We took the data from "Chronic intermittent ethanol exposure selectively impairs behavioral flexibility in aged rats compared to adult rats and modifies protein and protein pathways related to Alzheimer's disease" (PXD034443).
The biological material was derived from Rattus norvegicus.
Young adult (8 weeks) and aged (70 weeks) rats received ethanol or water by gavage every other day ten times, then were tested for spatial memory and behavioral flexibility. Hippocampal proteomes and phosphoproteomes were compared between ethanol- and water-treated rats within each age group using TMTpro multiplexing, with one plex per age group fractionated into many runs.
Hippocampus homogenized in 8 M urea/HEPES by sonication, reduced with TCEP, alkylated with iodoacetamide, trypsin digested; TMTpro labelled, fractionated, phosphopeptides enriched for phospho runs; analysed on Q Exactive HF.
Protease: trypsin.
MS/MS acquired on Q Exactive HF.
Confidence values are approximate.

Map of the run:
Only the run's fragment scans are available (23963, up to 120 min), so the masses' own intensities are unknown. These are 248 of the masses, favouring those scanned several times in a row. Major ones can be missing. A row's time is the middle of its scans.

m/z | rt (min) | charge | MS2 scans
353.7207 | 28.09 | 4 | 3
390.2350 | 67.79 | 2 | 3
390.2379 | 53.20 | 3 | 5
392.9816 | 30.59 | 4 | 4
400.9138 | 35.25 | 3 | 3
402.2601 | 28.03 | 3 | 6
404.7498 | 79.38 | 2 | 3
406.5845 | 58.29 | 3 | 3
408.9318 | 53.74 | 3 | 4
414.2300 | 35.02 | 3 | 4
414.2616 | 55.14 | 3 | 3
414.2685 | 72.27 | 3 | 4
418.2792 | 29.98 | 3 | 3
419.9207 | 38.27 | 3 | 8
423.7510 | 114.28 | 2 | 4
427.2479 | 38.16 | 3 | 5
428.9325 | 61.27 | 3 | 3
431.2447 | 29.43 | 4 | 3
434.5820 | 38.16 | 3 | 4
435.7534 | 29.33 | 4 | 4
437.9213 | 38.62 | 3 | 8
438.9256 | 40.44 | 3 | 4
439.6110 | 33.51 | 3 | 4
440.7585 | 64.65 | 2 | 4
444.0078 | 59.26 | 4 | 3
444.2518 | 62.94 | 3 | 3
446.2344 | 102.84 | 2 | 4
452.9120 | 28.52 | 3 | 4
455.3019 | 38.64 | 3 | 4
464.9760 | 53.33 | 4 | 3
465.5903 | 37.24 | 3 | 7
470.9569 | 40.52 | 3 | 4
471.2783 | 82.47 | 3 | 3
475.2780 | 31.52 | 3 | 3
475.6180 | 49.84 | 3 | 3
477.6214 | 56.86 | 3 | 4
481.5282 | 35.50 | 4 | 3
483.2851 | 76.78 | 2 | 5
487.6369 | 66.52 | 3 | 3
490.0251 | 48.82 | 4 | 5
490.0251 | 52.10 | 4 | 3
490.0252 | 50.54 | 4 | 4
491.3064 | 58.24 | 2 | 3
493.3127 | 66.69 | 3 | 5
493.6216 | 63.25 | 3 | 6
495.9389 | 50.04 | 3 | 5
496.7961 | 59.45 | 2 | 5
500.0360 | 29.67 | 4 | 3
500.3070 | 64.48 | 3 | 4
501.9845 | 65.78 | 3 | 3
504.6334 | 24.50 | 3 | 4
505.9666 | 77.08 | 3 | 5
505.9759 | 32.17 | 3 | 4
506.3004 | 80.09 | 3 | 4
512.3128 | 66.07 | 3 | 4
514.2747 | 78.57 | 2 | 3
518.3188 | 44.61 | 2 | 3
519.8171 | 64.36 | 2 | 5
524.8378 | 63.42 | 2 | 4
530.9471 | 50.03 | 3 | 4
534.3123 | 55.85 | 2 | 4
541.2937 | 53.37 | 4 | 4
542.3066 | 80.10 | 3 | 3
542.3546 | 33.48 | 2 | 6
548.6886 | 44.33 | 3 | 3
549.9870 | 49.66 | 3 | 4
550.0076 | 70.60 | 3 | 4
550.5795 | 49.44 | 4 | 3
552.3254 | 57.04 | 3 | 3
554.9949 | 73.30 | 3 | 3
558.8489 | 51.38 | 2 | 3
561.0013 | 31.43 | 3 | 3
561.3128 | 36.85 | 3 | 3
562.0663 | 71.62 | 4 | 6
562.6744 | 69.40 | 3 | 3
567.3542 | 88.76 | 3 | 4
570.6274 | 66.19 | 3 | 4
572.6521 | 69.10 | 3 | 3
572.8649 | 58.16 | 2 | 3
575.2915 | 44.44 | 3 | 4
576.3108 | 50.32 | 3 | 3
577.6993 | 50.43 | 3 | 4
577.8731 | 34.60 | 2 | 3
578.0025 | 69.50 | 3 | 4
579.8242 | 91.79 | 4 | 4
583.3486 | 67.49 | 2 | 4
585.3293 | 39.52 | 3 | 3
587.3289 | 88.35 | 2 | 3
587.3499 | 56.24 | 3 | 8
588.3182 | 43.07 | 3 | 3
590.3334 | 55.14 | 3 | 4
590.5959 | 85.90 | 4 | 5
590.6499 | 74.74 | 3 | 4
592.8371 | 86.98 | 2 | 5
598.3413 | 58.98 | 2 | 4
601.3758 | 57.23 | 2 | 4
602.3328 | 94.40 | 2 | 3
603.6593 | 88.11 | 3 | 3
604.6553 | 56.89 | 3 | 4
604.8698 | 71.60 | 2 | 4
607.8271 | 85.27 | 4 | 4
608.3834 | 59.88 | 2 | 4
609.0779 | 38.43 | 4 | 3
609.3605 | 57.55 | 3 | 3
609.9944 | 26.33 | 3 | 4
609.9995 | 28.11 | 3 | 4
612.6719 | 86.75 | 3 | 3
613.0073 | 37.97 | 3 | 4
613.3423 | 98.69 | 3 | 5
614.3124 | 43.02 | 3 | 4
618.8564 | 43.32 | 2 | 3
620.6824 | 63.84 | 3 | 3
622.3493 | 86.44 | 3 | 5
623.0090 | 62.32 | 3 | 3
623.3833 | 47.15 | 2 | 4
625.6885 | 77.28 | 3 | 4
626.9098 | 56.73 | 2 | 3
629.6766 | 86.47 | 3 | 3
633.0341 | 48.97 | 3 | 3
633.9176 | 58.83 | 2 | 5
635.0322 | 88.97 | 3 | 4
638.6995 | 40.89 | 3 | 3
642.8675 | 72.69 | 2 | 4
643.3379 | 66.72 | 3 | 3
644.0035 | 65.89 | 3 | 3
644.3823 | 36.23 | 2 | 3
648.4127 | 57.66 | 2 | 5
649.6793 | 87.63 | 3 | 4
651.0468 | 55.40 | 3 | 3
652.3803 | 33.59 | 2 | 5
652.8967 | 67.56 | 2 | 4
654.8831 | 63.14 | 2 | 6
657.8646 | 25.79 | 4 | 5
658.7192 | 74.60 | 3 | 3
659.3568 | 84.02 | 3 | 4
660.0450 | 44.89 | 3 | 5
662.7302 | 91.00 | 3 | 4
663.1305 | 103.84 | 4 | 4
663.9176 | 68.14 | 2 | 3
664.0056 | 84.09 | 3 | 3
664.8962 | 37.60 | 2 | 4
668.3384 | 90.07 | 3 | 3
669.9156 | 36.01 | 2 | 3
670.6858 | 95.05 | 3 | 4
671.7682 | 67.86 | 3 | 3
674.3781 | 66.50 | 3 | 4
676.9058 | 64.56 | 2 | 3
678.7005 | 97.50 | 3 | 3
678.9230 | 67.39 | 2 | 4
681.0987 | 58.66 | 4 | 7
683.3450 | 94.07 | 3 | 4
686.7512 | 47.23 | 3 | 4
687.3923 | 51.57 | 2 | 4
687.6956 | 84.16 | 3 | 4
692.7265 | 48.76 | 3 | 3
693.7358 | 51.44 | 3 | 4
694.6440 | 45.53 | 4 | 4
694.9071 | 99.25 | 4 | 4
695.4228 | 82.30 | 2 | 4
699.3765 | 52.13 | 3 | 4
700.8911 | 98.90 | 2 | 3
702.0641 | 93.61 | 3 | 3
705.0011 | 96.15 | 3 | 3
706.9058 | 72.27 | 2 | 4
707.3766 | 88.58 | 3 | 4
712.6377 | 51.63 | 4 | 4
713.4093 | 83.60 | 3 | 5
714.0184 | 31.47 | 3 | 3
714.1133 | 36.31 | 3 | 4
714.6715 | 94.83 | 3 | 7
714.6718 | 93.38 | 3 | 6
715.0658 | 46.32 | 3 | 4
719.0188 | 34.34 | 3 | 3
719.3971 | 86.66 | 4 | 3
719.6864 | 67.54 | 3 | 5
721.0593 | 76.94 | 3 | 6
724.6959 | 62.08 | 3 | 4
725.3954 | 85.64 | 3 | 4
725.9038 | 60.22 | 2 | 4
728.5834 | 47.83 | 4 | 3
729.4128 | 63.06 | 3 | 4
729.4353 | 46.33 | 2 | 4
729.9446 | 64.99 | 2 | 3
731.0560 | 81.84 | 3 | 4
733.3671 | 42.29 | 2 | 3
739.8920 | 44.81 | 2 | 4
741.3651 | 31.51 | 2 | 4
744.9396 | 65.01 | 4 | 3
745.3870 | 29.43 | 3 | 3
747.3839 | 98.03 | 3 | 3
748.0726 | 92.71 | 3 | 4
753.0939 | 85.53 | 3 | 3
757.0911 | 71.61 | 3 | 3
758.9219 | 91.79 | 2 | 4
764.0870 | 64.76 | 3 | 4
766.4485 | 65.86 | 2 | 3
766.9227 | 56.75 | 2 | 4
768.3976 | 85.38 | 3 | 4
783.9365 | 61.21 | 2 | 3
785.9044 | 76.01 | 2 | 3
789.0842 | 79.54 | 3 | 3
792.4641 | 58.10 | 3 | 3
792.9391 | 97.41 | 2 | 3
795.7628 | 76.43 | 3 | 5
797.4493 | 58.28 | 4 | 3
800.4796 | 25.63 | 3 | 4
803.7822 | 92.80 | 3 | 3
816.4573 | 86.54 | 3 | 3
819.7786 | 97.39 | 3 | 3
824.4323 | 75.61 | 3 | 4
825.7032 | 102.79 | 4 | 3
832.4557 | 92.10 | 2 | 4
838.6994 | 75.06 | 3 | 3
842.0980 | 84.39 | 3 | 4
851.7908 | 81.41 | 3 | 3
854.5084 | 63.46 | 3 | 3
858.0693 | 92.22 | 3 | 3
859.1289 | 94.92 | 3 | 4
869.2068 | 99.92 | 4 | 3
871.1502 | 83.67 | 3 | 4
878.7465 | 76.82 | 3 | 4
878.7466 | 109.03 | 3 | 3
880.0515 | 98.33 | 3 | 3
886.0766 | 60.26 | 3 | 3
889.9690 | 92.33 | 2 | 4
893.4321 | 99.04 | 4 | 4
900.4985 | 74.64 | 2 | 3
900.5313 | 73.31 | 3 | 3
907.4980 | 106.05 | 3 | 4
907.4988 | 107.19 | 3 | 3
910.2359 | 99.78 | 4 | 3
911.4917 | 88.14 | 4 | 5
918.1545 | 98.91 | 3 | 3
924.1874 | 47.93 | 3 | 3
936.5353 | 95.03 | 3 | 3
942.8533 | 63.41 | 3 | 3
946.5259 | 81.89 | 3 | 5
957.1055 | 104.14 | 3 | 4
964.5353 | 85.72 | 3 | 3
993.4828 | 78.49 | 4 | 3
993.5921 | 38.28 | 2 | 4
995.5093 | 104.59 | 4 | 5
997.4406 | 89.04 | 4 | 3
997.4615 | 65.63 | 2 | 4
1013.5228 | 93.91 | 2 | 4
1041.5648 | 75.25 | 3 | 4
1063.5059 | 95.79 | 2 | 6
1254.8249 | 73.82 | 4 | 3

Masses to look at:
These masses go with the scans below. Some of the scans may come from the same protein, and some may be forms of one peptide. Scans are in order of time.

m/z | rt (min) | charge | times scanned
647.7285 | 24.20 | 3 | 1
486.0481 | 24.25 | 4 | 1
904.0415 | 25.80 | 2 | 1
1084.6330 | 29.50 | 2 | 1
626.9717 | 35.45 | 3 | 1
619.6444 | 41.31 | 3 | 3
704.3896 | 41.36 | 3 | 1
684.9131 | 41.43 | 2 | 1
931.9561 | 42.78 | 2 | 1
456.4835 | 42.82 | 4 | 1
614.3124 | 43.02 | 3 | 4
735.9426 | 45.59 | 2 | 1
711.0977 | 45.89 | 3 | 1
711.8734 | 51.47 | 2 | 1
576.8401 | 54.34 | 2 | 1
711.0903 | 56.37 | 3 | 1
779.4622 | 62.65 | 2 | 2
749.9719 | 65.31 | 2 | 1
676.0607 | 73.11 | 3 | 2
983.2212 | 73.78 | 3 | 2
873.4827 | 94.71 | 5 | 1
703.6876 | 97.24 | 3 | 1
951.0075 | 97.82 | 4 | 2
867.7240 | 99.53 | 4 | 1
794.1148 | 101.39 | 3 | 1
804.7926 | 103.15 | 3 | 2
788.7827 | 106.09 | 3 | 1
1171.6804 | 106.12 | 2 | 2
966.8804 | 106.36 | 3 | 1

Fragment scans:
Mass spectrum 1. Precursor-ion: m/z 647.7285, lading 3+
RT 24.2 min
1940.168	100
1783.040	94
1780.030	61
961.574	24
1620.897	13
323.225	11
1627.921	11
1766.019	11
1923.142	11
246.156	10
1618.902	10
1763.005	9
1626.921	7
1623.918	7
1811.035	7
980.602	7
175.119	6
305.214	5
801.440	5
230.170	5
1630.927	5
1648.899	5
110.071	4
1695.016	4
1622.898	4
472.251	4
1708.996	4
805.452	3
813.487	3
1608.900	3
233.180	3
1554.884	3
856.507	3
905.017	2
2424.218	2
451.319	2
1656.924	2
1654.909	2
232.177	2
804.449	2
Peaks accounted for: 175.119 -> y1; 246.156 -> y2; 472.251 -> y4; 961.574 -> y6; 980.602 -> b3; 305.214 -> whole tag
Likeliest peptide: [+304.2071]-QK[+304.2071]N[+0.9840]GK[+304.2071]PEAR
How sure: 75%
Other possibilities: something else (prob. 25%)
Source protein: Breast carcinoma-amplified sequence 1 homolog (Bcas1, Q3ZB98), if the peptide is right

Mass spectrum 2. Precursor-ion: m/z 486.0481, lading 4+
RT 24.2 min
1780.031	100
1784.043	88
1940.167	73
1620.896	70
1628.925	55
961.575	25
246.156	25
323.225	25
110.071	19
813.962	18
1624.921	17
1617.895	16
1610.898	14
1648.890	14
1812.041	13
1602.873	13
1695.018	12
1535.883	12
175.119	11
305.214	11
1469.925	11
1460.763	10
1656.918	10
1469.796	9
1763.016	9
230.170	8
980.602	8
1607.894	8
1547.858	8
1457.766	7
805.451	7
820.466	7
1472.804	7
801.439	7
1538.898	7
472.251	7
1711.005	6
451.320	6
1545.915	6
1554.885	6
Peaks accounted for: 175.119 -> y1; 246.156 -> y2; 472.251 -> y4; 961.575 -> y6; 980.602 -> b3; 1469.925 -> b5; 305.214 -> whole tag
Likeliest peptide: [+304.2071]-QK[+304.2071]N[+0.9840]GK[+304.2071]PEAR
How sure: 70%
Other possibilities: something else (prob. 30%)
Source protein: Breast carcinoma-amplified sequence 1 homolog (Bcas1, Q3ZB98), if the peptide is right

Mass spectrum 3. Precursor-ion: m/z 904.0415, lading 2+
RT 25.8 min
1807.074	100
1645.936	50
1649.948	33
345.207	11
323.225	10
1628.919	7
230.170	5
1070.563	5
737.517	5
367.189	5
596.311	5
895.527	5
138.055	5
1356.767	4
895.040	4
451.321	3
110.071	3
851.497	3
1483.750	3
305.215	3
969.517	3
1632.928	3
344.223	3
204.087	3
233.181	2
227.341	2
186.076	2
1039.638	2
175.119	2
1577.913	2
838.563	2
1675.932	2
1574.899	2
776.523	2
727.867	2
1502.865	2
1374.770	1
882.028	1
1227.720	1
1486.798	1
Peaks accounted for: 451.321 -> y1; 969.517 -> y6; 1070.563 -> y7; 737.517 -> b1; 838.563 -> b2; 1039.638 -> b4; 1227.720 -> b6; 1356.767 -> b7; 895.040 -> p-H2O^2; 895.527 -> p-NH3^2; 1807.074 -> p; 305.215 -> whole tag
Likeliest peptide: [+304.2071]-K[+304.2071]TSNSTEK[+304.2071]
How sure: 90%
Source protein: a variant or close relative of Breast carcinoma-amplified sequence 1 homolog (Bcas1, Q3ZB98)

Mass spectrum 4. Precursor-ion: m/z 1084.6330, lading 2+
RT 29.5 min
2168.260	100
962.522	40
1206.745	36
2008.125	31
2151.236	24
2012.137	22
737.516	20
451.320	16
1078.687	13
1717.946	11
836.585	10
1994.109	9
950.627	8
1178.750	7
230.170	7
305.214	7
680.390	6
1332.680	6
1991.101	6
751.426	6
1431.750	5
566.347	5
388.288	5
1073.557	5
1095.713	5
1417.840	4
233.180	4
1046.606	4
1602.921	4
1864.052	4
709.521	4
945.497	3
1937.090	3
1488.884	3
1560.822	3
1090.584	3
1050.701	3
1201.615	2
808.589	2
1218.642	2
Peaks accounted for: 451.320 -> y1; 566.347 -> y2; 680.390 -> y3; 751.426 -> y4; 962.522 -> y6; 1090.584 -> y7; 1218.642 -> y8; 1332.680 -> y9; 1431.750 -> y10; 737.516 -> b1; 836.585 -> b2; 950.627 -> b3; 1078.687 -> b4; 1206.745 -> b5; 1417.840 -> b7; 1488.884 -> b8; 1602.921 -> b9; 1717.946 -> b10; 945.497 -> y6-NH3; 1073.557 -> y7-NH3; 1201.615 -> y8-NH3; 709.521 -> a1; 808.589 -> a2; 1178.750 -> a5; 2168.260 -> p; 305.214 -> whole tag
Likeliest peptide: [+304.2071]-K[+304.2071]VNQQPNANDK[+304.2071]
How sure: 99%
Source protein: Ubiquitin carboxyl-terminal hydrolase (Usp14, Q5U2N2)

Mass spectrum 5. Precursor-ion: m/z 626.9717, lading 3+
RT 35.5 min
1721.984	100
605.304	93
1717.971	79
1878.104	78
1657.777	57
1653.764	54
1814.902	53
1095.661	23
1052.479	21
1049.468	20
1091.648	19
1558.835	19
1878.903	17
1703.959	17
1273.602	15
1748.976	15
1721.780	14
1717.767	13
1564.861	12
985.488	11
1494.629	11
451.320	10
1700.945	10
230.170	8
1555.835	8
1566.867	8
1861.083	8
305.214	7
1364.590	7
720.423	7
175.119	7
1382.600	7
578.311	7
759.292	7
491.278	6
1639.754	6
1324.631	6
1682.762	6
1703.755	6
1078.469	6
Peaks accounted for: 451.320 -> y1; 720.423 -> y4; 1273.602 -> y9; 491.278 -> b2; 1324.631 -> y10-CH4SO; 1364.590 -> b11-CH4SO; 578.311 -> a3; 1878.903 -> p; 305.214 -> whole tag
Likeliest peptide: [+304.2071]-ADDPTM[+15.9949]GEGPDK[+304.2071] with a sodium ion in place of a proton (+21.982 Da) (unlocalised)
How sure: 35%
Other possibilities: something else (prob. 65%)
Source protein: Syntaxin-binding protein 1 (Stxbp1, P61765), if the peptide is right

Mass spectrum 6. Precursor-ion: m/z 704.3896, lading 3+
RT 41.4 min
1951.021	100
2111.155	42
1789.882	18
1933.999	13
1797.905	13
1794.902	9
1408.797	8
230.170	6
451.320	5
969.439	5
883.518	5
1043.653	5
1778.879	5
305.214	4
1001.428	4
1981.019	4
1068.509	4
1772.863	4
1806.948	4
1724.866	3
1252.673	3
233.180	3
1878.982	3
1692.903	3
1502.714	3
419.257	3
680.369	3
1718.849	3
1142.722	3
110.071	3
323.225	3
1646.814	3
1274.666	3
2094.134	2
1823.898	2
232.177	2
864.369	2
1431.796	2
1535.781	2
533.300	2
Peaks accounted for: 451.320 -> y1; 1043.653 -> y3; 1142.722 -> y4; 1431.796 -> y6; 1692.903 -> y9; 419.257 -> b1; 533.300 -> b3; 680.369 -> b4; 969.439 -> b6; 1068.509 -> b7; 2111.155 -> p; 305.214 -> whole tag
Likeliest peptide: [+304.2071]-NGGFC[+57.0215]EVC[+57.0215]K[+304.2071]K[+304.2071]
How sure: 90%
Source protein: Prosaposin (Psap, P10960)

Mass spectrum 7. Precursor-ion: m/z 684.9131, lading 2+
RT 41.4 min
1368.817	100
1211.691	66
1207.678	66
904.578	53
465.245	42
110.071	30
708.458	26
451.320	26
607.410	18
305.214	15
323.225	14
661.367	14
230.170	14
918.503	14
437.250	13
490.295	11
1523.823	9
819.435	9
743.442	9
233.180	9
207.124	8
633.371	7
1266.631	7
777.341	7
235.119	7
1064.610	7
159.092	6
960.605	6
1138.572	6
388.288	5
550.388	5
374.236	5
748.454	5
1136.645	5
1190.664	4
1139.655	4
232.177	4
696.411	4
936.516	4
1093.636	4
Peaks accounted for: 451.320 -> y1; 550.388 -> y2; 607.410 -> y3; 708.458 -> y4; 904.578 -> y6; 465.245 -> b1; 661.367 -> b3; 819.435 -> b5; 918.503 -> b6; 437.250 -> a1; 633.371 -> a3; 1368.817 -> p; 305.214 -> whole tag
Likeliest peptide: [+304.2071]-C[+57.0215]PVTGVK[+304.2071]
How sure: 99%
Source protein: Utrophin (Utrn, G3V7L1)

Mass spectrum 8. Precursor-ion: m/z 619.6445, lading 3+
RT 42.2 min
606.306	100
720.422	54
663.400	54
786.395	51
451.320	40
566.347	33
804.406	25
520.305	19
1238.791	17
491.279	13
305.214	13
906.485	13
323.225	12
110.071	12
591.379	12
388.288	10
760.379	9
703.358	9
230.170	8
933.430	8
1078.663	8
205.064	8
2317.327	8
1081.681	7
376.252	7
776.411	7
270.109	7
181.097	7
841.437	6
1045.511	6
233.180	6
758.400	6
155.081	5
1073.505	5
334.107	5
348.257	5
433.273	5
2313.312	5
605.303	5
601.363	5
Peaks accounted for: 451.320 -> y1; 566.347 -> y2; 663.400 -> y3; 720.422 -> y4; 906.485 -> y6; 376.252 -> b1; 491.279 -> b2; 606.306 -> b3; 703.358 -> b4; 804.406 -> b5; 786.395 -> b5-H2O; 933.430 -> b6-H2O; 1073.505 -> b8-CH4SO; 348.257 -> a1; 776.411 -> a5; 155.081 -> internal-GP; 205.064 -> internal-M[+15.9949]G; 270.109 -> internal-GPD; 334.107 -> internal-M[+15.9949]GE; 305.214 -> whole tag
Likeliest peptide: [+304.2071]-ADDPTM[+15.9949]GEGPDK[+304.2071]
How sure: 99%
Source protein: Syntaxin-binding protein 1 (Stxbp1, P61765)

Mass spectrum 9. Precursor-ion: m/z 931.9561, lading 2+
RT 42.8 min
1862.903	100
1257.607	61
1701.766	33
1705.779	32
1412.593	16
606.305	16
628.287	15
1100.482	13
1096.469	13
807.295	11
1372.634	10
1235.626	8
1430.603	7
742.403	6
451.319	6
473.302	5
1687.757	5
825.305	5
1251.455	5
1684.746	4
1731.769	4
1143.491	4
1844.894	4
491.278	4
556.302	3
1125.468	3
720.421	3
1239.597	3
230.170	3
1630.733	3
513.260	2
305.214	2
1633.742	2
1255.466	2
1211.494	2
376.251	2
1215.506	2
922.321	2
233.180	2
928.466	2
Compared with scan 8, this peptide measures about 5.99 Da heavier. Recurring here: scan 8's b1, b2, b3, y1 and y4.
Peaks accounted for: 451.319 -> y1; 720.421 -> y4; 928.466 -> y6; 1257.607 -> y9; 1372.634 -> y10; 376.251 -> b1; 491.278 -> b2; 606.305 -> b3; 1143.491 -> b8; 1412.593 -> b11; 1239.597 -> y9-H2O; 1862.903 -> p; 305.214 -> whole tag
Likeliest peptide: [+304.2071]-ADDPTMGEGPDK[+304.2071] plus a sodium ion in place of a proton (+21.982 Da), site not determined
How sure: 90%
Source protein: Syntaxin-binding protein 1 (Stxbp1, P61765)

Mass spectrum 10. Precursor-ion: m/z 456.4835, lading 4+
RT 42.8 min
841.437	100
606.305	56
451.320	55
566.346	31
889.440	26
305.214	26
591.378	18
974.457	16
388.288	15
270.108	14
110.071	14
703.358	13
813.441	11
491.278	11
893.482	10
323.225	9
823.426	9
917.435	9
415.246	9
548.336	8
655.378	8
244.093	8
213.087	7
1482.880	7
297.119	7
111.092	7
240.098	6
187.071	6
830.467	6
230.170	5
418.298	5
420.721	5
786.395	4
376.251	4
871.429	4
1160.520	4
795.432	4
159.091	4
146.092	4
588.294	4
Against scan 8, the neutral mass is about 34.01 Da lighter. Shared peaks include that scan's b1, b2, b3, b4, y1 and y2.
Peaks accounted for: 451.320 -> y1; 566.346 -> y2; 376.251 -> b1; 491.278 -> b2; 606.305 -> b3; 703.358 -> b4; 786.395 -> b5; 917.435 -> b6; 974.457 -> b7; 1160.520 -> b9; 548.336 -> y2-H2O; 588.294 -> b3-H2O; 889.440 -> a6; 244.093 -> internal-GEG; 270.108 -> internal-GPD; 305.214 -> whole tag
Likeliest peptide: [+304.2071]-ADDPT[-18.0106]MGEGPDK[+304.2071]
How sure: 70%
Other possibilities: [+304.2071]-ADDPTMGE[-18.0106]GPDK[+304.2071] (prob. 15%); something else (prob. 15%)
Source protein: Syntaxin-binding protein 1 (Stxbp1, P61765)

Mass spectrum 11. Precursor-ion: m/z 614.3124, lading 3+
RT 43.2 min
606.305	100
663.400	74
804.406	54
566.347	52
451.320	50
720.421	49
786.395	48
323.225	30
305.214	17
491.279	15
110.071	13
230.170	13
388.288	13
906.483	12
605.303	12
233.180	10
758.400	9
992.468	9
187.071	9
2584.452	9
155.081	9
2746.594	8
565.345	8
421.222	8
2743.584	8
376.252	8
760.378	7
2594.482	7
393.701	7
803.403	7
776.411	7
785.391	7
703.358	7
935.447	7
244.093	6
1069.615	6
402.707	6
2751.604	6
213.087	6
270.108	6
Compared with scan 8, the neutral mass is about 16.00 Da lighter. Shared peaks include that scan's b3, b4, b5, y1, y2, y3, y4 and y6.
Peaks accounted for: 451.320 -> y1; 566.347 -> y2; 663.400 -> y3; 720.421 -> y4; 906.483 -> y6; 376.252 -> b1; 491.279 -> b2; 606.305 -> b3; 703.358 -> b4; 804.406 -> b5; 935.447 -> b6; 992.468 -> b7; 786.395 -> b5-H2O; 776.411 -> a5; 155.081 -> internal-GP; 187.071 -> internal-GE; 213.087 -> internal-DP; 244.093 -> internal-GEG; 270.108 -> internal-GPD; 305.214 -> whole tag
Likeliest peptide: [+304.2071]-ADDPTMGEGPDK[+304.2071]
How sure: 99%
Source protein: Syntaxin-binding protein 1 (Stxbp1, P61765)

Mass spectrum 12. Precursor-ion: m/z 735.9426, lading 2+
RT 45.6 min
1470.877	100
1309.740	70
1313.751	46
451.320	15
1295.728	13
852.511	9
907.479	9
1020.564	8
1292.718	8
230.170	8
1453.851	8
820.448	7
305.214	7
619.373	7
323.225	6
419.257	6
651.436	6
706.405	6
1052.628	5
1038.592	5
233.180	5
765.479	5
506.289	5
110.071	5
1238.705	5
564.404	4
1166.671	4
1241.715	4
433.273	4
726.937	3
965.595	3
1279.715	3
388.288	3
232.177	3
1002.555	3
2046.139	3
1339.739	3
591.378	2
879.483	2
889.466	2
Peaks accounted for: 451.320 -> y1; 564.404 -> y2; 651.436 -> y3; 765.479 -> y4; 852.511 -> y5; 965.595 -> y6; 1052.628 -> y7; 419.257 -> b1; 506.289 -> b2; 619.373 -> b3; 706.405 -> b4; 820.448 -> b5; 907.479 -> b6; 1020.564 -> b7; 889.466 -> b6-H2O; 1002.555 -> b7-H2O; 591.378 -> a3; 879.483 -> a6; 726.937 -> p-H2O^2; 1470.877 -> p; 305.214 -> whole tag
Likeliest peptide: [+304.2071]-NSLSNSLK[+304.2071]
How sure: 99%
Source protein: Squalene synthase (Fdft1, Q02769)

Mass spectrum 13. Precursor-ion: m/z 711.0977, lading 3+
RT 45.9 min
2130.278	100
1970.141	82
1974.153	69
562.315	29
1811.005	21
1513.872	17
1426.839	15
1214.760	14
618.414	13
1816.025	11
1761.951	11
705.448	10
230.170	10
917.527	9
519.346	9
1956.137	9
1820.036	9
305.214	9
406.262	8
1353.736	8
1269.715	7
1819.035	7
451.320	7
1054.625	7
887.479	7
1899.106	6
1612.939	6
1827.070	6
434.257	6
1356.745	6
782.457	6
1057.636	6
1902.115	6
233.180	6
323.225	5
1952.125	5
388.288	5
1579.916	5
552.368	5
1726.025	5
Peaks accounted for: 451.320 -> y1; 552.368 -> y2; 782.457 -> y4; 1214.760 -> y5; 1426.839 -> y7; 1513.872 -> y8; 1612.939 -> y9; 1726.025 -> y10; 406.262 -> b1; 519.346 -> b2; 618.414 -> b3; 705.448 -> b4; 917.527 -> b6; 1579.916 -> b9; 305.214 -> whole tag
Likeliest peptide: [+304.2071]-TLVSPN[+0.9840]K[+304.2071]TETK[+304.2071]
How sure: 99%
Source protein: Breast carcinoma-amplified sequence 1 homolog (Bcas1, Q3ZB98)

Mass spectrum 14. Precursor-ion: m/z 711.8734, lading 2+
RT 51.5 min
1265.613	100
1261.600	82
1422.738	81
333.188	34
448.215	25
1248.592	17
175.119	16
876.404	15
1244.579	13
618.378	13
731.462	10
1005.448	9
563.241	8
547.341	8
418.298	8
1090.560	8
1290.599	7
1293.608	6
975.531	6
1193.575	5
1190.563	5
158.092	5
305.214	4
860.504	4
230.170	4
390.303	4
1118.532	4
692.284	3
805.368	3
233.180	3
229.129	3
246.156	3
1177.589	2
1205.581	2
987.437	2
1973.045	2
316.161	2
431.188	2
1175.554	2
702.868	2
Peaks accounted for: 175.119 -> y1; 246.156 -> y2; 333.188 -> y3; 448.215 -> y4; 563.241 -> y5; 692.284 -> y6; 805.368 -> y7; 876.404 -> y8; 1005.448 -> y9; 418.298 -> b1; 547.341 -> b2; 618.378 -> b3; 731.462 -> b4; 860.504 -> b5; 975.531 -> b6; 1090.560 -> b7; 1177.589 -> b8; 158.092 -> y1-NH3; 229.129 -> y2-NH3; 316.161 -> y3-NH3; 431.188 -> y4-NH3; 987.437 -> y9-H2O; 390.303 -> a1; 702.868 -> p-H2O^2; 1422.738 -> p; 305.214 -> whole tag
Likeliest peptide: [+304.2071]-LEAIEDDSAR
How sure: 99%
Source protein: Ubiquitin carboxyl-terminal hydrolase (Usp14, Q5U2N2)

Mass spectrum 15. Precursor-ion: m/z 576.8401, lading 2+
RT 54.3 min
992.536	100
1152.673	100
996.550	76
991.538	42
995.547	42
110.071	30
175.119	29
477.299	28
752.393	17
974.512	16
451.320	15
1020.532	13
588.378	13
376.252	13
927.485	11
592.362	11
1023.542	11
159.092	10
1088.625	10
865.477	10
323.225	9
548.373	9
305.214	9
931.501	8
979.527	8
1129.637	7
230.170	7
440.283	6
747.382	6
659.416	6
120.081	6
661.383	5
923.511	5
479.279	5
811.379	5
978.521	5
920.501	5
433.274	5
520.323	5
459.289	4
Peaks accounted for: 175.119 -> y1; 479.279 -> b2; 592.362 -> b3; 752.393 -> b4; 865.477 -> b5; 1152.673 -> p; 305.214 -> whole tag
Likeliest peptide: [+304.2071]-SSIC[+57.0215]LLR
How sure: 45%
Other possibilities: [+304.2071]-SSLC[+57.0215]ILR (prob. 45%)
Source protein: Probable inactive allantoicase (Allc, Q6AYP0) (or a close relative)

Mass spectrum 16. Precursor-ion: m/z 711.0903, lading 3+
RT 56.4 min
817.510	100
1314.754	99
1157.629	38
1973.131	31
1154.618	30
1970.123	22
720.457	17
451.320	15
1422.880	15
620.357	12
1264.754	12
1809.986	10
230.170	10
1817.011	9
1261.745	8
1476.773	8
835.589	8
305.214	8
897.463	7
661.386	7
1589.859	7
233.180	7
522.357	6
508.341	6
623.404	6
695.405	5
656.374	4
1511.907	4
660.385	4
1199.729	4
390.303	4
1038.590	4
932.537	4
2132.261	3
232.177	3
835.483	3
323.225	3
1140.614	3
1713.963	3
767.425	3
Peaks accounted for: 451.320 -> y1; 522.357 -> y2; 623.404 -> y3; 720.457 -> y4; 817.510 -> y5; 932.537 -> y6; 1511.907 -> y8; 1713.963 -> y10; 620.357 -> b3; 767.425 -> b4; 1199.729 -> b5; 1314.754 -> b6; 390.303 -> a1; 695.405 -> internal-DFK[+304.2071]; 305.214 -> whole tag
Likeliest peptide: [+304.2071]-ISDFK[+304.2071]DPPTAK[+304.2071]
How sure: 99%
Source protein: Syntaxin-binding protein 1 (Stxbp1, P61765)

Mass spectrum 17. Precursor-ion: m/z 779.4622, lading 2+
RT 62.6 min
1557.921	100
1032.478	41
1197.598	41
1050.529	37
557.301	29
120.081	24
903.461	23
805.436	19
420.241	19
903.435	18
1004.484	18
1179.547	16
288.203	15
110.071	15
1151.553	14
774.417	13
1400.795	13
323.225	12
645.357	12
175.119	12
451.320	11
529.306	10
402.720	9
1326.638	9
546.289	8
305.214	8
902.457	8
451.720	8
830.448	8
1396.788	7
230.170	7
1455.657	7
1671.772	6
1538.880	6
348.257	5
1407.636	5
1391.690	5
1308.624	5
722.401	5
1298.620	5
Peaks accounted for: 451.320 -> y1; 1557.921 -> p; 305.214 -> whole tag
Likeliest peptide: [+304.2071]-EILQTMSK[+304.2071]
How sure: 60%
Other possibilities: something else (prob. 40%)
Source protein: Polyribonucleotide nucleotidyltransferase 1, mitochondrial (Pnpt1, G3V6G7), if the peptide is right

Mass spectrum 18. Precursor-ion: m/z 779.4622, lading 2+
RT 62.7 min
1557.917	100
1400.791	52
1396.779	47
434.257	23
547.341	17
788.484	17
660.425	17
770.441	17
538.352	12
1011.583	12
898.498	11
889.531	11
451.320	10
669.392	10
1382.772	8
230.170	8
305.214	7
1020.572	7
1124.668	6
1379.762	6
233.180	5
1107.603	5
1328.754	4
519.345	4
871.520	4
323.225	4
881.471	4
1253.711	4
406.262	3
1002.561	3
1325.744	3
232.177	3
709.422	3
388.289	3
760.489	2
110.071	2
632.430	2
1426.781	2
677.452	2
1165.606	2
Peaks accounted for: 451.320 -> y1; 538.352 -> y2; 669.392 -> y3; 770.441 -> y4; 898.498 -> y5; 1011.583 -> y6; 1124.668 -> y7; 434.257 -> b1; 547.341 -> b2; 660.425 -> b3; 788.484 -> b4; 889.531 -> b5; 1020.572 -> b6; 1107.603 -> b7; 881.471 -> y5-NH3; 871.520 -> b5-H2O; 1002.561 -> b6-H2O; 406.262 -> a1; 519.345 -> a2; 632.430 -> a3; 760.489 -> a4; 1557.917 -> p; 305.214 -> whole tag
Likeliest peptide: [+304.2071]-EILQTMSK[+304.2071]
How sure: 99%
Source protein: Polyribonucleotide nucleotidyltransferase 1, mitochondrial (Pnpt1, G3V6G7)

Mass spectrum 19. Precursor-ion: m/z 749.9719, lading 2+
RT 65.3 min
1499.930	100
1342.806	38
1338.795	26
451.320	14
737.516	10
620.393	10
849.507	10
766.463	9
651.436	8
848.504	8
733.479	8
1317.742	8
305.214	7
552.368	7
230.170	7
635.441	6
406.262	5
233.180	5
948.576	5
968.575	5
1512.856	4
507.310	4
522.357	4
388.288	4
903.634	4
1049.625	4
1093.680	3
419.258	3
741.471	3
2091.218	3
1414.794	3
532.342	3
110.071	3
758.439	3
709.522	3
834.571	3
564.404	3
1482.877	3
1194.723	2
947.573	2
Peaks accounted for: 451.320 -> y1; 552.368 -> y2; 651.436 -> y3; 766.463 -> y4; 1093.680 -> y7; 406.262 -> b1; 507.310 -> b2; 620.393 -> b3; 733.479 -> b4; 848.504 -> b5; 947.573 -> b6; 305.214 -> whole tag
Likeliest peptide: [+304.2071]-TTLIDVTK[+304.2071]
How sure: 99%
Source protein: Acid ceramidase (Asah1, Q6P7S1)

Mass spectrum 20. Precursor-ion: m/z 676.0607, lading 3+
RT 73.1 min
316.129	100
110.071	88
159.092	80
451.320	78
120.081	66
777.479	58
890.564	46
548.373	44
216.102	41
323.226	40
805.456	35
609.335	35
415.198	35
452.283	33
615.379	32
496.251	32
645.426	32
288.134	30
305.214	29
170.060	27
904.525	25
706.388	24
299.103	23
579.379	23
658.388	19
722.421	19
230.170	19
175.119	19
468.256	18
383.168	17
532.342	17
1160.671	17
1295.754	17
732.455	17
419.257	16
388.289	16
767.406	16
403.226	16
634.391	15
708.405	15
Peaks accounted for: 451.320 -> y1; 579.379 -> y2; 777.479 -> y4; 890.564 -> y5; 316.129 -> b2; 415.198 -> b3; 767.406 -> b7-H2O; 288.134 -> a2; 383.168 -> internal-GSTH; 110.071 -> immonium H; 159.092 -> immonium W; 305.214 -> whole tag
Likeliest peptide: WEVLIGSTHILTPQK[+304.2071]
How sure: 90%
Source protein: Syntaxin-binding protein 1 (Stxbp1, P61765)

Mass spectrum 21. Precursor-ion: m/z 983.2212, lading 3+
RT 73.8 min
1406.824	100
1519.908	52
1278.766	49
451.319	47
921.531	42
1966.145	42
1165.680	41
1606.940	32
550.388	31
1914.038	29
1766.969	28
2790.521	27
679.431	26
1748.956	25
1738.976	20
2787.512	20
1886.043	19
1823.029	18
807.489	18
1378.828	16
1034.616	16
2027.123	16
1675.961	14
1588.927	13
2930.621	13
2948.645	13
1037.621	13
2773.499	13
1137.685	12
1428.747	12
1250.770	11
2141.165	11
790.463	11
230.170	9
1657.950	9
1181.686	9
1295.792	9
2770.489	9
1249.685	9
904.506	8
Peaks accounted for: 451.319 -> y1; 550.388 -> y2; 679.431 -> y3; 807.489 -> y4; 921.531 -> y5; 1034.616 -> y6; 1181.686 -> y7; 1428.747 -> y9; 1037.621 -> b4; 1165.680 -> b5; 1278.766 -> b6; 1406.824 -> b7; 1519.908 -> b8; 1606.940 -> b9; 1766.969 -> b10; 1914.038 -> b11; 2027.123 -> b12; 2141.165 -> b13; 790.463 -> y4-NH3; 904.506 -> y5-NH3; 1588.927 -> b9-H2O; 1748.956 -> b10-H2O; 1137.685 -> a5; 1250.770 -> a6; 1378.828 -> a7; 1738.976 -> a10; 1886.043 -> a11
Likeliest peptide: [+304.2071]-GK[+304.2071]ENQLQLSC[+57.0215]FINQEVK[+304.2071]
How sure: 99%
Source protein: Ubiquitin carboxyl-terminal hydrolase (Usp14, Q5U2N2)

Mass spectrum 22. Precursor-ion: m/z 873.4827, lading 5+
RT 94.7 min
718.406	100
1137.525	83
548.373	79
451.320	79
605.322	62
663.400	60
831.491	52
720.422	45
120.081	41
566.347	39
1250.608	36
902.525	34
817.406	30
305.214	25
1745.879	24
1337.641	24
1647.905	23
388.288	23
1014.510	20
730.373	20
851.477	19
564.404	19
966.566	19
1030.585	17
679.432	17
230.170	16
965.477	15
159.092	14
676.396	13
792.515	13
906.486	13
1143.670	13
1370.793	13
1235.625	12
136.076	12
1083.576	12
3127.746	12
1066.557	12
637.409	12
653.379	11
Peaks accounted for: 451.320 -> y1; 566.347 -> y2; 663.400 -> y3; 720.422 -> y4; 906.486 -> y6; 1235.625 -> y9; 605.322 -> b3; 718.406 -> b4; 831.491 -> b5; 902.525 -> b6; 1030.585 -> b7; 1143.670 -> b8; 966.566 -> b12^2; 3127.746 -> b20; 676.396 -> internal-QDK[+304.2071]; 136.076 -> immonium Y; 305.214 -> whole tag
Likeliest peptide: [+304.2071]-DNALLAQLIQDK[+304.2071]LDAYK[+304.2071]ADDPTMGEGPDK[+304.2071] with an M+1 precursor
How sure: 99%
Source protein: Syntaxin-binding protein 1 (Stxbp1, P61765)

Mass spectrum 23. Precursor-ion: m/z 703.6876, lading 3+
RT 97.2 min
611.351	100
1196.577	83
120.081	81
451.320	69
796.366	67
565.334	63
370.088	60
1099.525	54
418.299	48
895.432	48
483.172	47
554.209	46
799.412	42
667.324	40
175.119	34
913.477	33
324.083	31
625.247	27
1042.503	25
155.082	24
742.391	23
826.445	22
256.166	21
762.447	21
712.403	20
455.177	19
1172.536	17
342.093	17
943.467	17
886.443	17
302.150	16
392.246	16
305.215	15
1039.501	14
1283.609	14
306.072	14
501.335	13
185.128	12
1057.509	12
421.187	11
Peaks accounted for: 175.119 -> y1; 421.187 -> y3; 667.324 -> y5; 796.366 -> y6; 895.432 -> y7; 1042.503 -> y8; 1099.525 -> y9; 1196.577 -> y10; 1283.609 -> y11; 418.299 -> b1; 565.334 -> b2; 712.403 -> b3; 826.445 -> b4; 913.477 -> b5; 501.335 -> b2-CH4SO; 762.447 -> b4-CH4SO; 155.082 -> internal-PG; 302.150 -> internal-PGF; 120.081 -> immonium F; 305.215 -> whole tag
Likeliest peptide: [+304.2071]-LM[+15.9949]FNSPGFVEFVMDR
How sure: 99%
Source protein: 26S proteasome non-ATPase regulatory subunit 5 (Psmd5, G3V8G2)

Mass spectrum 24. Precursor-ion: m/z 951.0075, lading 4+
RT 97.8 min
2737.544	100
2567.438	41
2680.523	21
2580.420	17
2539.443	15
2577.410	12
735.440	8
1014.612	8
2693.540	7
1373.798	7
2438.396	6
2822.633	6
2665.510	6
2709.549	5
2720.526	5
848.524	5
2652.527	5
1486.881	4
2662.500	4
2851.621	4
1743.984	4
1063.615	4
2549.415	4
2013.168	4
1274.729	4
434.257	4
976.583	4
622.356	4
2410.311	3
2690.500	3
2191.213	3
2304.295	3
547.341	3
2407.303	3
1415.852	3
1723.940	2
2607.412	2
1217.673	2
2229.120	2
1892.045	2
Peaks accounted for: 1415.852 -> y6; 1892.045 -> y10; 622.356 -> b3; 735.440 -> b4; 848.524 -> b5; 976.583 -> b6; 1063.615 -> b7
Likeliest peptide: [+304.2071]-VSMILQSPAFC[+57.0215]EELESM[+15.9949]IQEQFK[+304.2071]K[+304.2071]
How sure: 90%
Source protein: Alpha-adducin (Add1, Q63028)

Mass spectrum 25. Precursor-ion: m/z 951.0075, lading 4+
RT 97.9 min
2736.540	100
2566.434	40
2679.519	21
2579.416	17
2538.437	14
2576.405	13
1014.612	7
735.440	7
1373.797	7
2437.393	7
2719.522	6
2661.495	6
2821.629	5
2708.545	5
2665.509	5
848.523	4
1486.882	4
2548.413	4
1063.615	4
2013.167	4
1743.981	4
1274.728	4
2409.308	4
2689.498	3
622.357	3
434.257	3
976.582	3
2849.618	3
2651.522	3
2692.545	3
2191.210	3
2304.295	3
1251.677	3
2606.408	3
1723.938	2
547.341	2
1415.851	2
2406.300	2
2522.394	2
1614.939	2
Same precursor as scan 24 and at about the same time. Shared peaks include scan 24's b3, b4, b5, b6, b7 and y6.
Peaks accounted for: 1415.851 -> y6; 622.357 -> b3; 735.440 -> b4; 848.523 -> b5; 976.582 -> b6; 1063.615 -> b7
Likeliest peptide: [+304.2071]-VSMILQSPAFC[+57.0215]EELESM[+15.9949]IQEQFK[+304.2071]K[+304.2071]
How sure: 90%
Source protein: Alpha-adducin (Add1, Q63028)

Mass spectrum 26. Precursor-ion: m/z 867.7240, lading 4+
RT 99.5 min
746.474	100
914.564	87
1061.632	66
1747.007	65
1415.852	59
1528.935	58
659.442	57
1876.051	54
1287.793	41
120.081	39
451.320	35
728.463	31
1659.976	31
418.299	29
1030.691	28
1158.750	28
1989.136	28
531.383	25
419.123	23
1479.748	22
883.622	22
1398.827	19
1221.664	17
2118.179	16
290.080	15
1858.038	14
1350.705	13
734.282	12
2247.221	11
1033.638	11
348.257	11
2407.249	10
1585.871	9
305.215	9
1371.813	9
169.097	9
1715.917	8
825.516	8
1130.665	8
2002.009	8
Peaks accounted for: 451.320 -> y1; 883.622 -> y2; 1030.691 -> y3; 1158.750 -> y4; 1287.793 -> y5; 1415.852 -> y6; 1528.935 -> y7; 1659.976 -> y8; 1747.007 -> y9; 1876.051 -> y10; 1989.136 -> y11; 2118.179 -> y12; 2247.221 -> y13; 2407.249 -> y14; 418.299 -> b1; 531.383 -> b2; 659.442 -> b3; 746.474 -> b4; 914.564 -> b6; 1061.632 -> b7; 1221.664 -> b8; 1350.705 -> b9; 1479.748 -> b10; 1398.827 -> y6-NH3; 1858.038 -> y10-H2O; 728.463 -> b4-H2O; 825.516 -> b5-H2O; 1033.638 -> a7; 169.097 -> internal-PA; 290.080 -> internal-C[+57.0215]E; 419.123 -> internal-C[+57.0215]EE; 734.282 -> internal-PAFC[+57.0215]EE; 120.081 -> immonium F; 305.215 -> whole tag
Likeliest peptide: [+304.2071]-ILQSPAFC[+57.0215]EELESMIQEQFK[+304.2071]K[+304.2071]
How sure: 99%
Source protein: Alpha-adducin (Add1, Q63028)

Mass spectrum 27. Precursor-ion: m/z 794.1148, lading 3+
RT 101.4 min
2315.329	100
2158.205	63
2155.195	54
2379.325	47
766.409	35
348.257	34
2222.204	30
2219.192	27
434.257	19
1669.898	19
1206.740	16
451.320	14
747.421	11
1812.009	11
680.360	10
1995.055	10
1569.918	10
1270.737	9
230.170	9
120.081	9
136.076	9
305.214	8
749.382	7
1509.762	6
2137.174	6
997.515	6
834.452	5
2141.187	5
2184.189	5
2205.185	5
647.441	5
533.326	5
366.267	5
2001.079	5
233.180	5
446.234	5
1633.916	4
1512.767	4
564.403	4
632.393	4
Peaks accounted for: 451.320 -> y1; 564.403 -> y2; 1270.737 -> y8; 1633.916 -> y11; 434.257 -> b1; 533.326 -> b2; 632.393 -> b3; 747.421 -> b4; 834.452 -> b5; 997.515 -> b6; 1669.898 -> b12; 647.441 -> y3-CH4SO; 1206.740 -> y8-CH4SO; 1569.918 -> y11-CH4SO; 136.076 -> immonium Y; 305.214 -> whole tag
Likeliest peptide: [+304.2071]-EVVDSYLPVILDM[+15.9949]IK[+304.2071] with a sodium ion in place of a proton (+21.982 Da) (unlocalised)
How sure: 90%
Source protein: Prosaposin (Psap, P10960)

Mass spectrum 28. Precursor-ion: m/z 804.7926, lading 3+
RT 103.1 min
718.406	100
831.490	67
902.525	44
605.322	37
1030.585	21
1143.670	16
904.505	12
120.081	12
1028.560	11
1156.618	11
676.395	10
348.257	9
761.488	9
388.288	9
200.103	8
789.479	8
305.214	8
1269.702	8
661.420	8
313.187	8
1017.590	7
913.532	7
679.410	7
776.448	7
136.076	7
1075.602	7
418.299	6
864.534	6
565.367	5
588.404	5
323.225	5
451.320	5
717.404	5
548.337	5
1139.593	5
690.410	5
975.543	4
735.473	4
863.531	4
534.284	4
Peaks accounted for: 913.532 -> y5; 1028.560 -> y6; 1156.618 -> y7; 1269.702 -> y8; 534.284 -> b2; 605.322 -> b3; 718.406 -> b4; 831.490 -> b5; 902.525 -> b6; 1030.585 -> b7; 1143.670 -> b8; 1139.593 -> y7-NH3; 690.410 -> a4; 200.103 -> internal-AQ; 313.187 -> internal-LAQ; 548.337 -> internal-DK[+304.2071]; 661.420 -> internal-DK[+304.2071]L; 676.395 -> internal-QDK[+304.2071]; 776.448 -> internal-DK[+304.2071]LD; 789.479 -> internal-IQDK[+304.2071]; 136.076 -> immonium Y; 305.214 -> whole tag
Likeliest peptide: [+304.2071]-DNALLAQLIQDK[+304.2071]LDAY
How sure: 99%
Source protein: Syntaxin-binding protein 1 (Stxbp1, P61765)

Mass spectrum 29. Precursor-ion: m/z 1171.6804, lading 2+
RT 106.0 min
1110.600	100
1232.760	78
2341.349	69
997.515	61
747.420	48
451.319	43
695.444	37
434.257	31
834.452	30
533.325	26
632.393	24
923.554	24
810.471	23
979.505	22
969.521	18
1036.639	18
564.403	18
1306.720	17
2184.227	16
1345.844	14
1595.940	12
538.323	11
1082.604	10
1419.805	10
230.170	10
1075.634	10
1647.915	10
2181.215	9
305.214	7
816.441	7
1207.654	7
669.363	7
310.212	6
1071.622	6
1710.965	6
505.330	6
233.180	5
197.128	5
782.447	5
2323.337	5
Against scan 27, this peptide measures about 37.98 Da lighter. Recurring here: scan 27's b1, b2, b3, b4, b5, b6, y1 and y2. Shifted by that mass: that scan's y8 to 1232.760, y11 to 1595.940.
Peaks accounted for: 451.319 -> y1; 564.403 -> y2; 695.444 -> y3; 810.471 -> y4; 923.554 -> y5; 1036.639 -> y6; 1232.760 -> y8; 1345.844 -> y9; 1595.940 -> y11; 1710.965 -> y12; 434.257 -> b1; 533.325 -> b2; 632.393 -> b3; 747.420 -> b4; 834.452 -> b5; 997.515 -> b6; 1110.600 -> b7; 1207.654 -> b8; 1306.720 -> b9; 1419.805 -> b10; 1647.915 -> b12; 816.441 -> b5-H2O; 979.505 -> b6-H2O; 505.330 -> a2; 969.521 -> a6; 1082.604 -> a7; 197.128 -> internal-PV; 310.212 -> internal-LPV; 538.323 -> internal-PVILD; 669.363 -> internal-PVILDM; 305.214 -> whole tag
Likeliest peptide: [+304.2071]-EVVDSYLPVILDMIK[+304.2071]
How sure: 99%
Source protein: Prosaposin (Psap, P10960)

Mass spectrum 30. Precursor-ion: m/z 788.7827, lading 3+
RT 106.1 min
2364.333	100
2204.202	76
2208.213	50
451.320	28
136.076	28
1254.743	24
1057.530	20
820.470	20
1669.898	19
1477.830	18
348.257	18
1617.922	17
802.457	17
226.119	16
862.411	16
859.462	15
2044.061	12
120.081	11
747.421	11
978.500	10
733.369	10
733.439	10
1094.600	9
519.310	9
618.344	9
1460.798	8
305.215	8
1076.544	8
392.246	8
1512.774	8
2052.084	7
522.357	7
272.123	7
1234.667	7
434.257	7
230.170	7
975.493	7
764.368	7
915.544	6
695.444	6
Peaks accounted for: 451.320 -> y1; 695.444 -> y3; 1254.743 -> y8; 1617.922 -> y11; 434.257 -> b1; 747.421 -> b4; 1669.898 -> b12; 2364.333 -> p; 136.076 -> immonium Y; 305.215 -> whole tag
Likeliest peptide: [+304.2071]-EVVDSYLPVILDMIK[+304.2071] + a sodium ion in place of a proton (+21.982 Da) (site open)
How sure: 40%
Other possibilities: something else (prob. 60%)
Source protein: Prosaposin (Psap, P10960), if the peptide is right

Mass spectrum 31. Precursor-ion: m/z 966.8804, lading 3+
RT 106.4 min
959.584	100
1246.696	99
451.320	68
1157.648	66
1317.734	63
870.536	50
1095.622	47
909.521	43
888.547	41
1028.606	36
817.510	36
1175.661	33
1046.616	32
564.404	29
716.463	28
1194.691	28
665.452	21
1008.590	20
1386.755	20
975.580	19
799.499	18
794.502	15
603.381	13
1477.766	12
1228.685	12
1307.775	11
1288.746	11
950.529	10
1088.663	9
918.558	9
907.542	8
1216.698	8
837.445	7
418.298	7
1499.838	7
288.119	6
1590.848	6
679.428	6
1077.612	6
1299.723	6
Peaks accounted for: 451.320 -> y1; 564.404 -> y2; 665.452 -> y3; 794.502 -> y4; 909.521 -> y5; 1008.590 -> y6; 1095.622 -> y7; 1194.691 -> y8; 1307.775 -> y9; 418.298 -> b1; 603.381 -> b3; 716.463 -> b4; 817.510 -> b5; 888.547 -> b6; 959.584 -> b7; 1046.616 -> b8; 1175.661 -> b9; 1246.696 -> b10; 1317.734 -> b11; 1477.766 -> b12; 1590.848 -> b13; 1077.612 -> y7-H2O; 799.499 -> b5-H2O; 870.536 -> b6-H2O; 1028.606 -> b8-H2O; 1157.648 -> b9-H2O; 1228.685 -> b10-H2O; 1299.723 -> b11-H2O; 288.119 -> internal-ASE
Likeliest peptide: [+304.2071]-INALTAASEAAC[+57.0215]LIVSVDETIK[+304.2071] with an M+1 precursor
How sure: 90%
Source protein: T-complex protein 1 subunit eta (Cct7, A0A8I6AR12)

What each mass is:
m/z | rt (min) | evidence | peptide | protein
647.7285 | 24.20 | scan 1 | [+304.2071]-QK[+304.2071]N[+0.9840]GK[+304.2071]PEAR (uncertain) | Bcas1, if the peptide is right
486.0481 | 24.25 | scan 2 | [+304.2071]-QK[+304.2071]N[+0.9840]GK[+304.2071]PEAR (uncertain) | Bcas1, if the peptide is right
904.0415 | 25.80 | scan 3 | [+304.2071]-K[+304.2071]TSNSTEK[+304.2071] | a variant or close relative of Bcas1
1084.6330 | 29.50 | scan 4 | [+304.2071]-K[+304.2071]VNQQPNANDK[+304.2071] | Usp14
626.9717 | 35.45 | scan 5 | [+304.2071]-ADDPTM[+15.9949]GEGPDK[+304.2071] + a sodium ion in place of a proton (+21.982 Da) (site open) (only a guess) | Stxbp1, if the peptide is right
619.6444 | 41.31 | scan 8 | [+304.2071]-ADDPTM[+15.9949]GEGPDK[+304.2071] | Stxbp1
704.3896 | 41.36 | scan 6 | [+304.2071]-NGGFC[+57.0215]EVC[+57.0215]K[+304.2071]K[+304.2071] | Psap
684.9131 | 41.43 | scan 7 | [+304.2071]-C[+57.0215]PVTGVK[+304.2071] | Utrn
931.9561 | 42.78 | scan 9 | [+304.2071]-ADDPTMGEGPDK[+304.2071] and a sodium ion in place of a proton (+21.982 Da), position not fixed by the fragments | Stxbp1
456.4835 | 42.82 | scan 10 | [+304.2071]-ADDPT[-18.0106]MGEGPDK[+304.2071] (site uncertain) | Stxbp1
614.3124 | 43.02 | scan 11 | [+304.2071]-ADDPTMGEGPDK[+304.2071] | Stxbp1
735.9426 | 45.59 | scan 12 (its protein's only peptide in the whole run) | [+304.2071]-NSLSNSLK[+304.2071] | Fdft1 (rests on one peptide)
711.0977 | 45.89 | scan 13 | [+304.2071]-TLVSPN[+0.9840]K[+304.2071]TETK[+304.2071] | Bcas1
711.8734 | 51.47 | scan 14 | [+304.2071]-LEAIEDDSAR | Usp14
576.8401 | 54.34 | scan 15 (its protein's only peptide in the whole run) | [+304.2071]-SSIC[+57.0215]LLR (I or L uncertain) | Allc (or a close relative) (rests on one peptide)
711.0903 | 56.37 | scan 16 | [+304.2071]-ISDFK[+304.2071]DPPTAK[+304.2071] | Stxbp1
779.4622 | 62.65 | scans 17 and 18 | [+304.2071]-EILQTMSK[+304.2071] | Pnpt1
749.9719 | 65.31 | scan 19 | [+304.2071]-TTLIDVTK[+304.2071] | Asah1
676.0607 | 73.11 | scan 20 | WEVLIGSTHILTPQK[+304.2071] | Stxbp1
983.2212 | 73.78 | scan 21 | [+304.2071]-GK[+304.2071]ENQLQLSC[+57.0215]FINQEVK[+304.2071] | Usp14
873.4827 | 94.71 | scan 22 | [+304.2071]-DNALLAQLIQDK[+304.2071]LDAYK[+304.2071]ADDPTMGEGPDK[+304.2071] with an M+1 precursor | Stxbp1
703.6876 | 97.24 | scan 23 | [+304.2071]-LM[+15.9949]FNSPGFVEFVMDR | Psmd5
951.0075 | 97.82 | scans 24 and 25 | [+304.2071]-VSMILQSPAFC[+57.0215]EELESM[+15.9949]IQEQFK[+304.2071]K[+304.2071] | Add1
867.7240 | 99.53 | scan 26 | [+304.2071]-ILQSPAFC[+57.0215]EELESMIQEQFK[+304.2071]K[+304.2071] | Add1
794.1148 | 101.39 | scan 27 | [+304.2071]-EVVDSYLPVILDM[+15.9949]IK[+304.2071] with a sodium ion in place of a proton (+21.982 Da) (unlocalised) | Psap
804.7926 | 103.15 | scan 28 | [+304.2071]-DNALLAQLIQDK[+304.2071]LDAY | Stxbp1
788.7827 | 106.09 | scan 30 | [+304.2071]-EVVDSYLPVILDMIK[+304.2071] plus a sodium ion in place of a proton (+21.982 Da), site not determined (only a guess) | Psap, if the peptide is right
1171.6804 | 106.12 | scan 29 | [+304.2071]-EVVDSYLPVILDMIK[+304.2071] | Psap
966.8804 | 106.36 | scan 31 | [+304.2071]-INALTAASEAAC[+57.0215]LIVSVDETIK[+304.2071] with an M+1 precursor | Cct7

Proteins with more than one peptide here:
- Scans 3 and 13: 2 peptides of Breast carcinoma-amplified sequence 1 homolog (Bcas1, Q3ZB98) or of its close relatives. Scans 1 and 2 may belong here too.
- Scans 4, 14 and 21: 3 peptides of Ubiquitin carboxyl-terminal hydrolase (Usp14, Q5U2N2). These scans cover residues 215-224, 268-284 and 381-391 of its 493 residues.
- Scans 6, 27 and 29: 2 peptides of Prosaposin (Psap, P10960). These scans cover residues 108-122 and 435-444 of its 554 residues. Scan 30 may belong here too.
- Scans 8, 9, 10, 11, 16, 20, 22 and 28: 5 peptides of Syntaxin-binding protein 1 (Stxbp1, P61765). These scans cover residues 88-98, 197-225 and 563-577 of its 594 residues. Scan 5 may belong here too.
- Scans 24, 25 and 26: 2 peptides of Alpha-adducin (Add1, Q63028). These scans cover residues 58-81 of its 735 residues.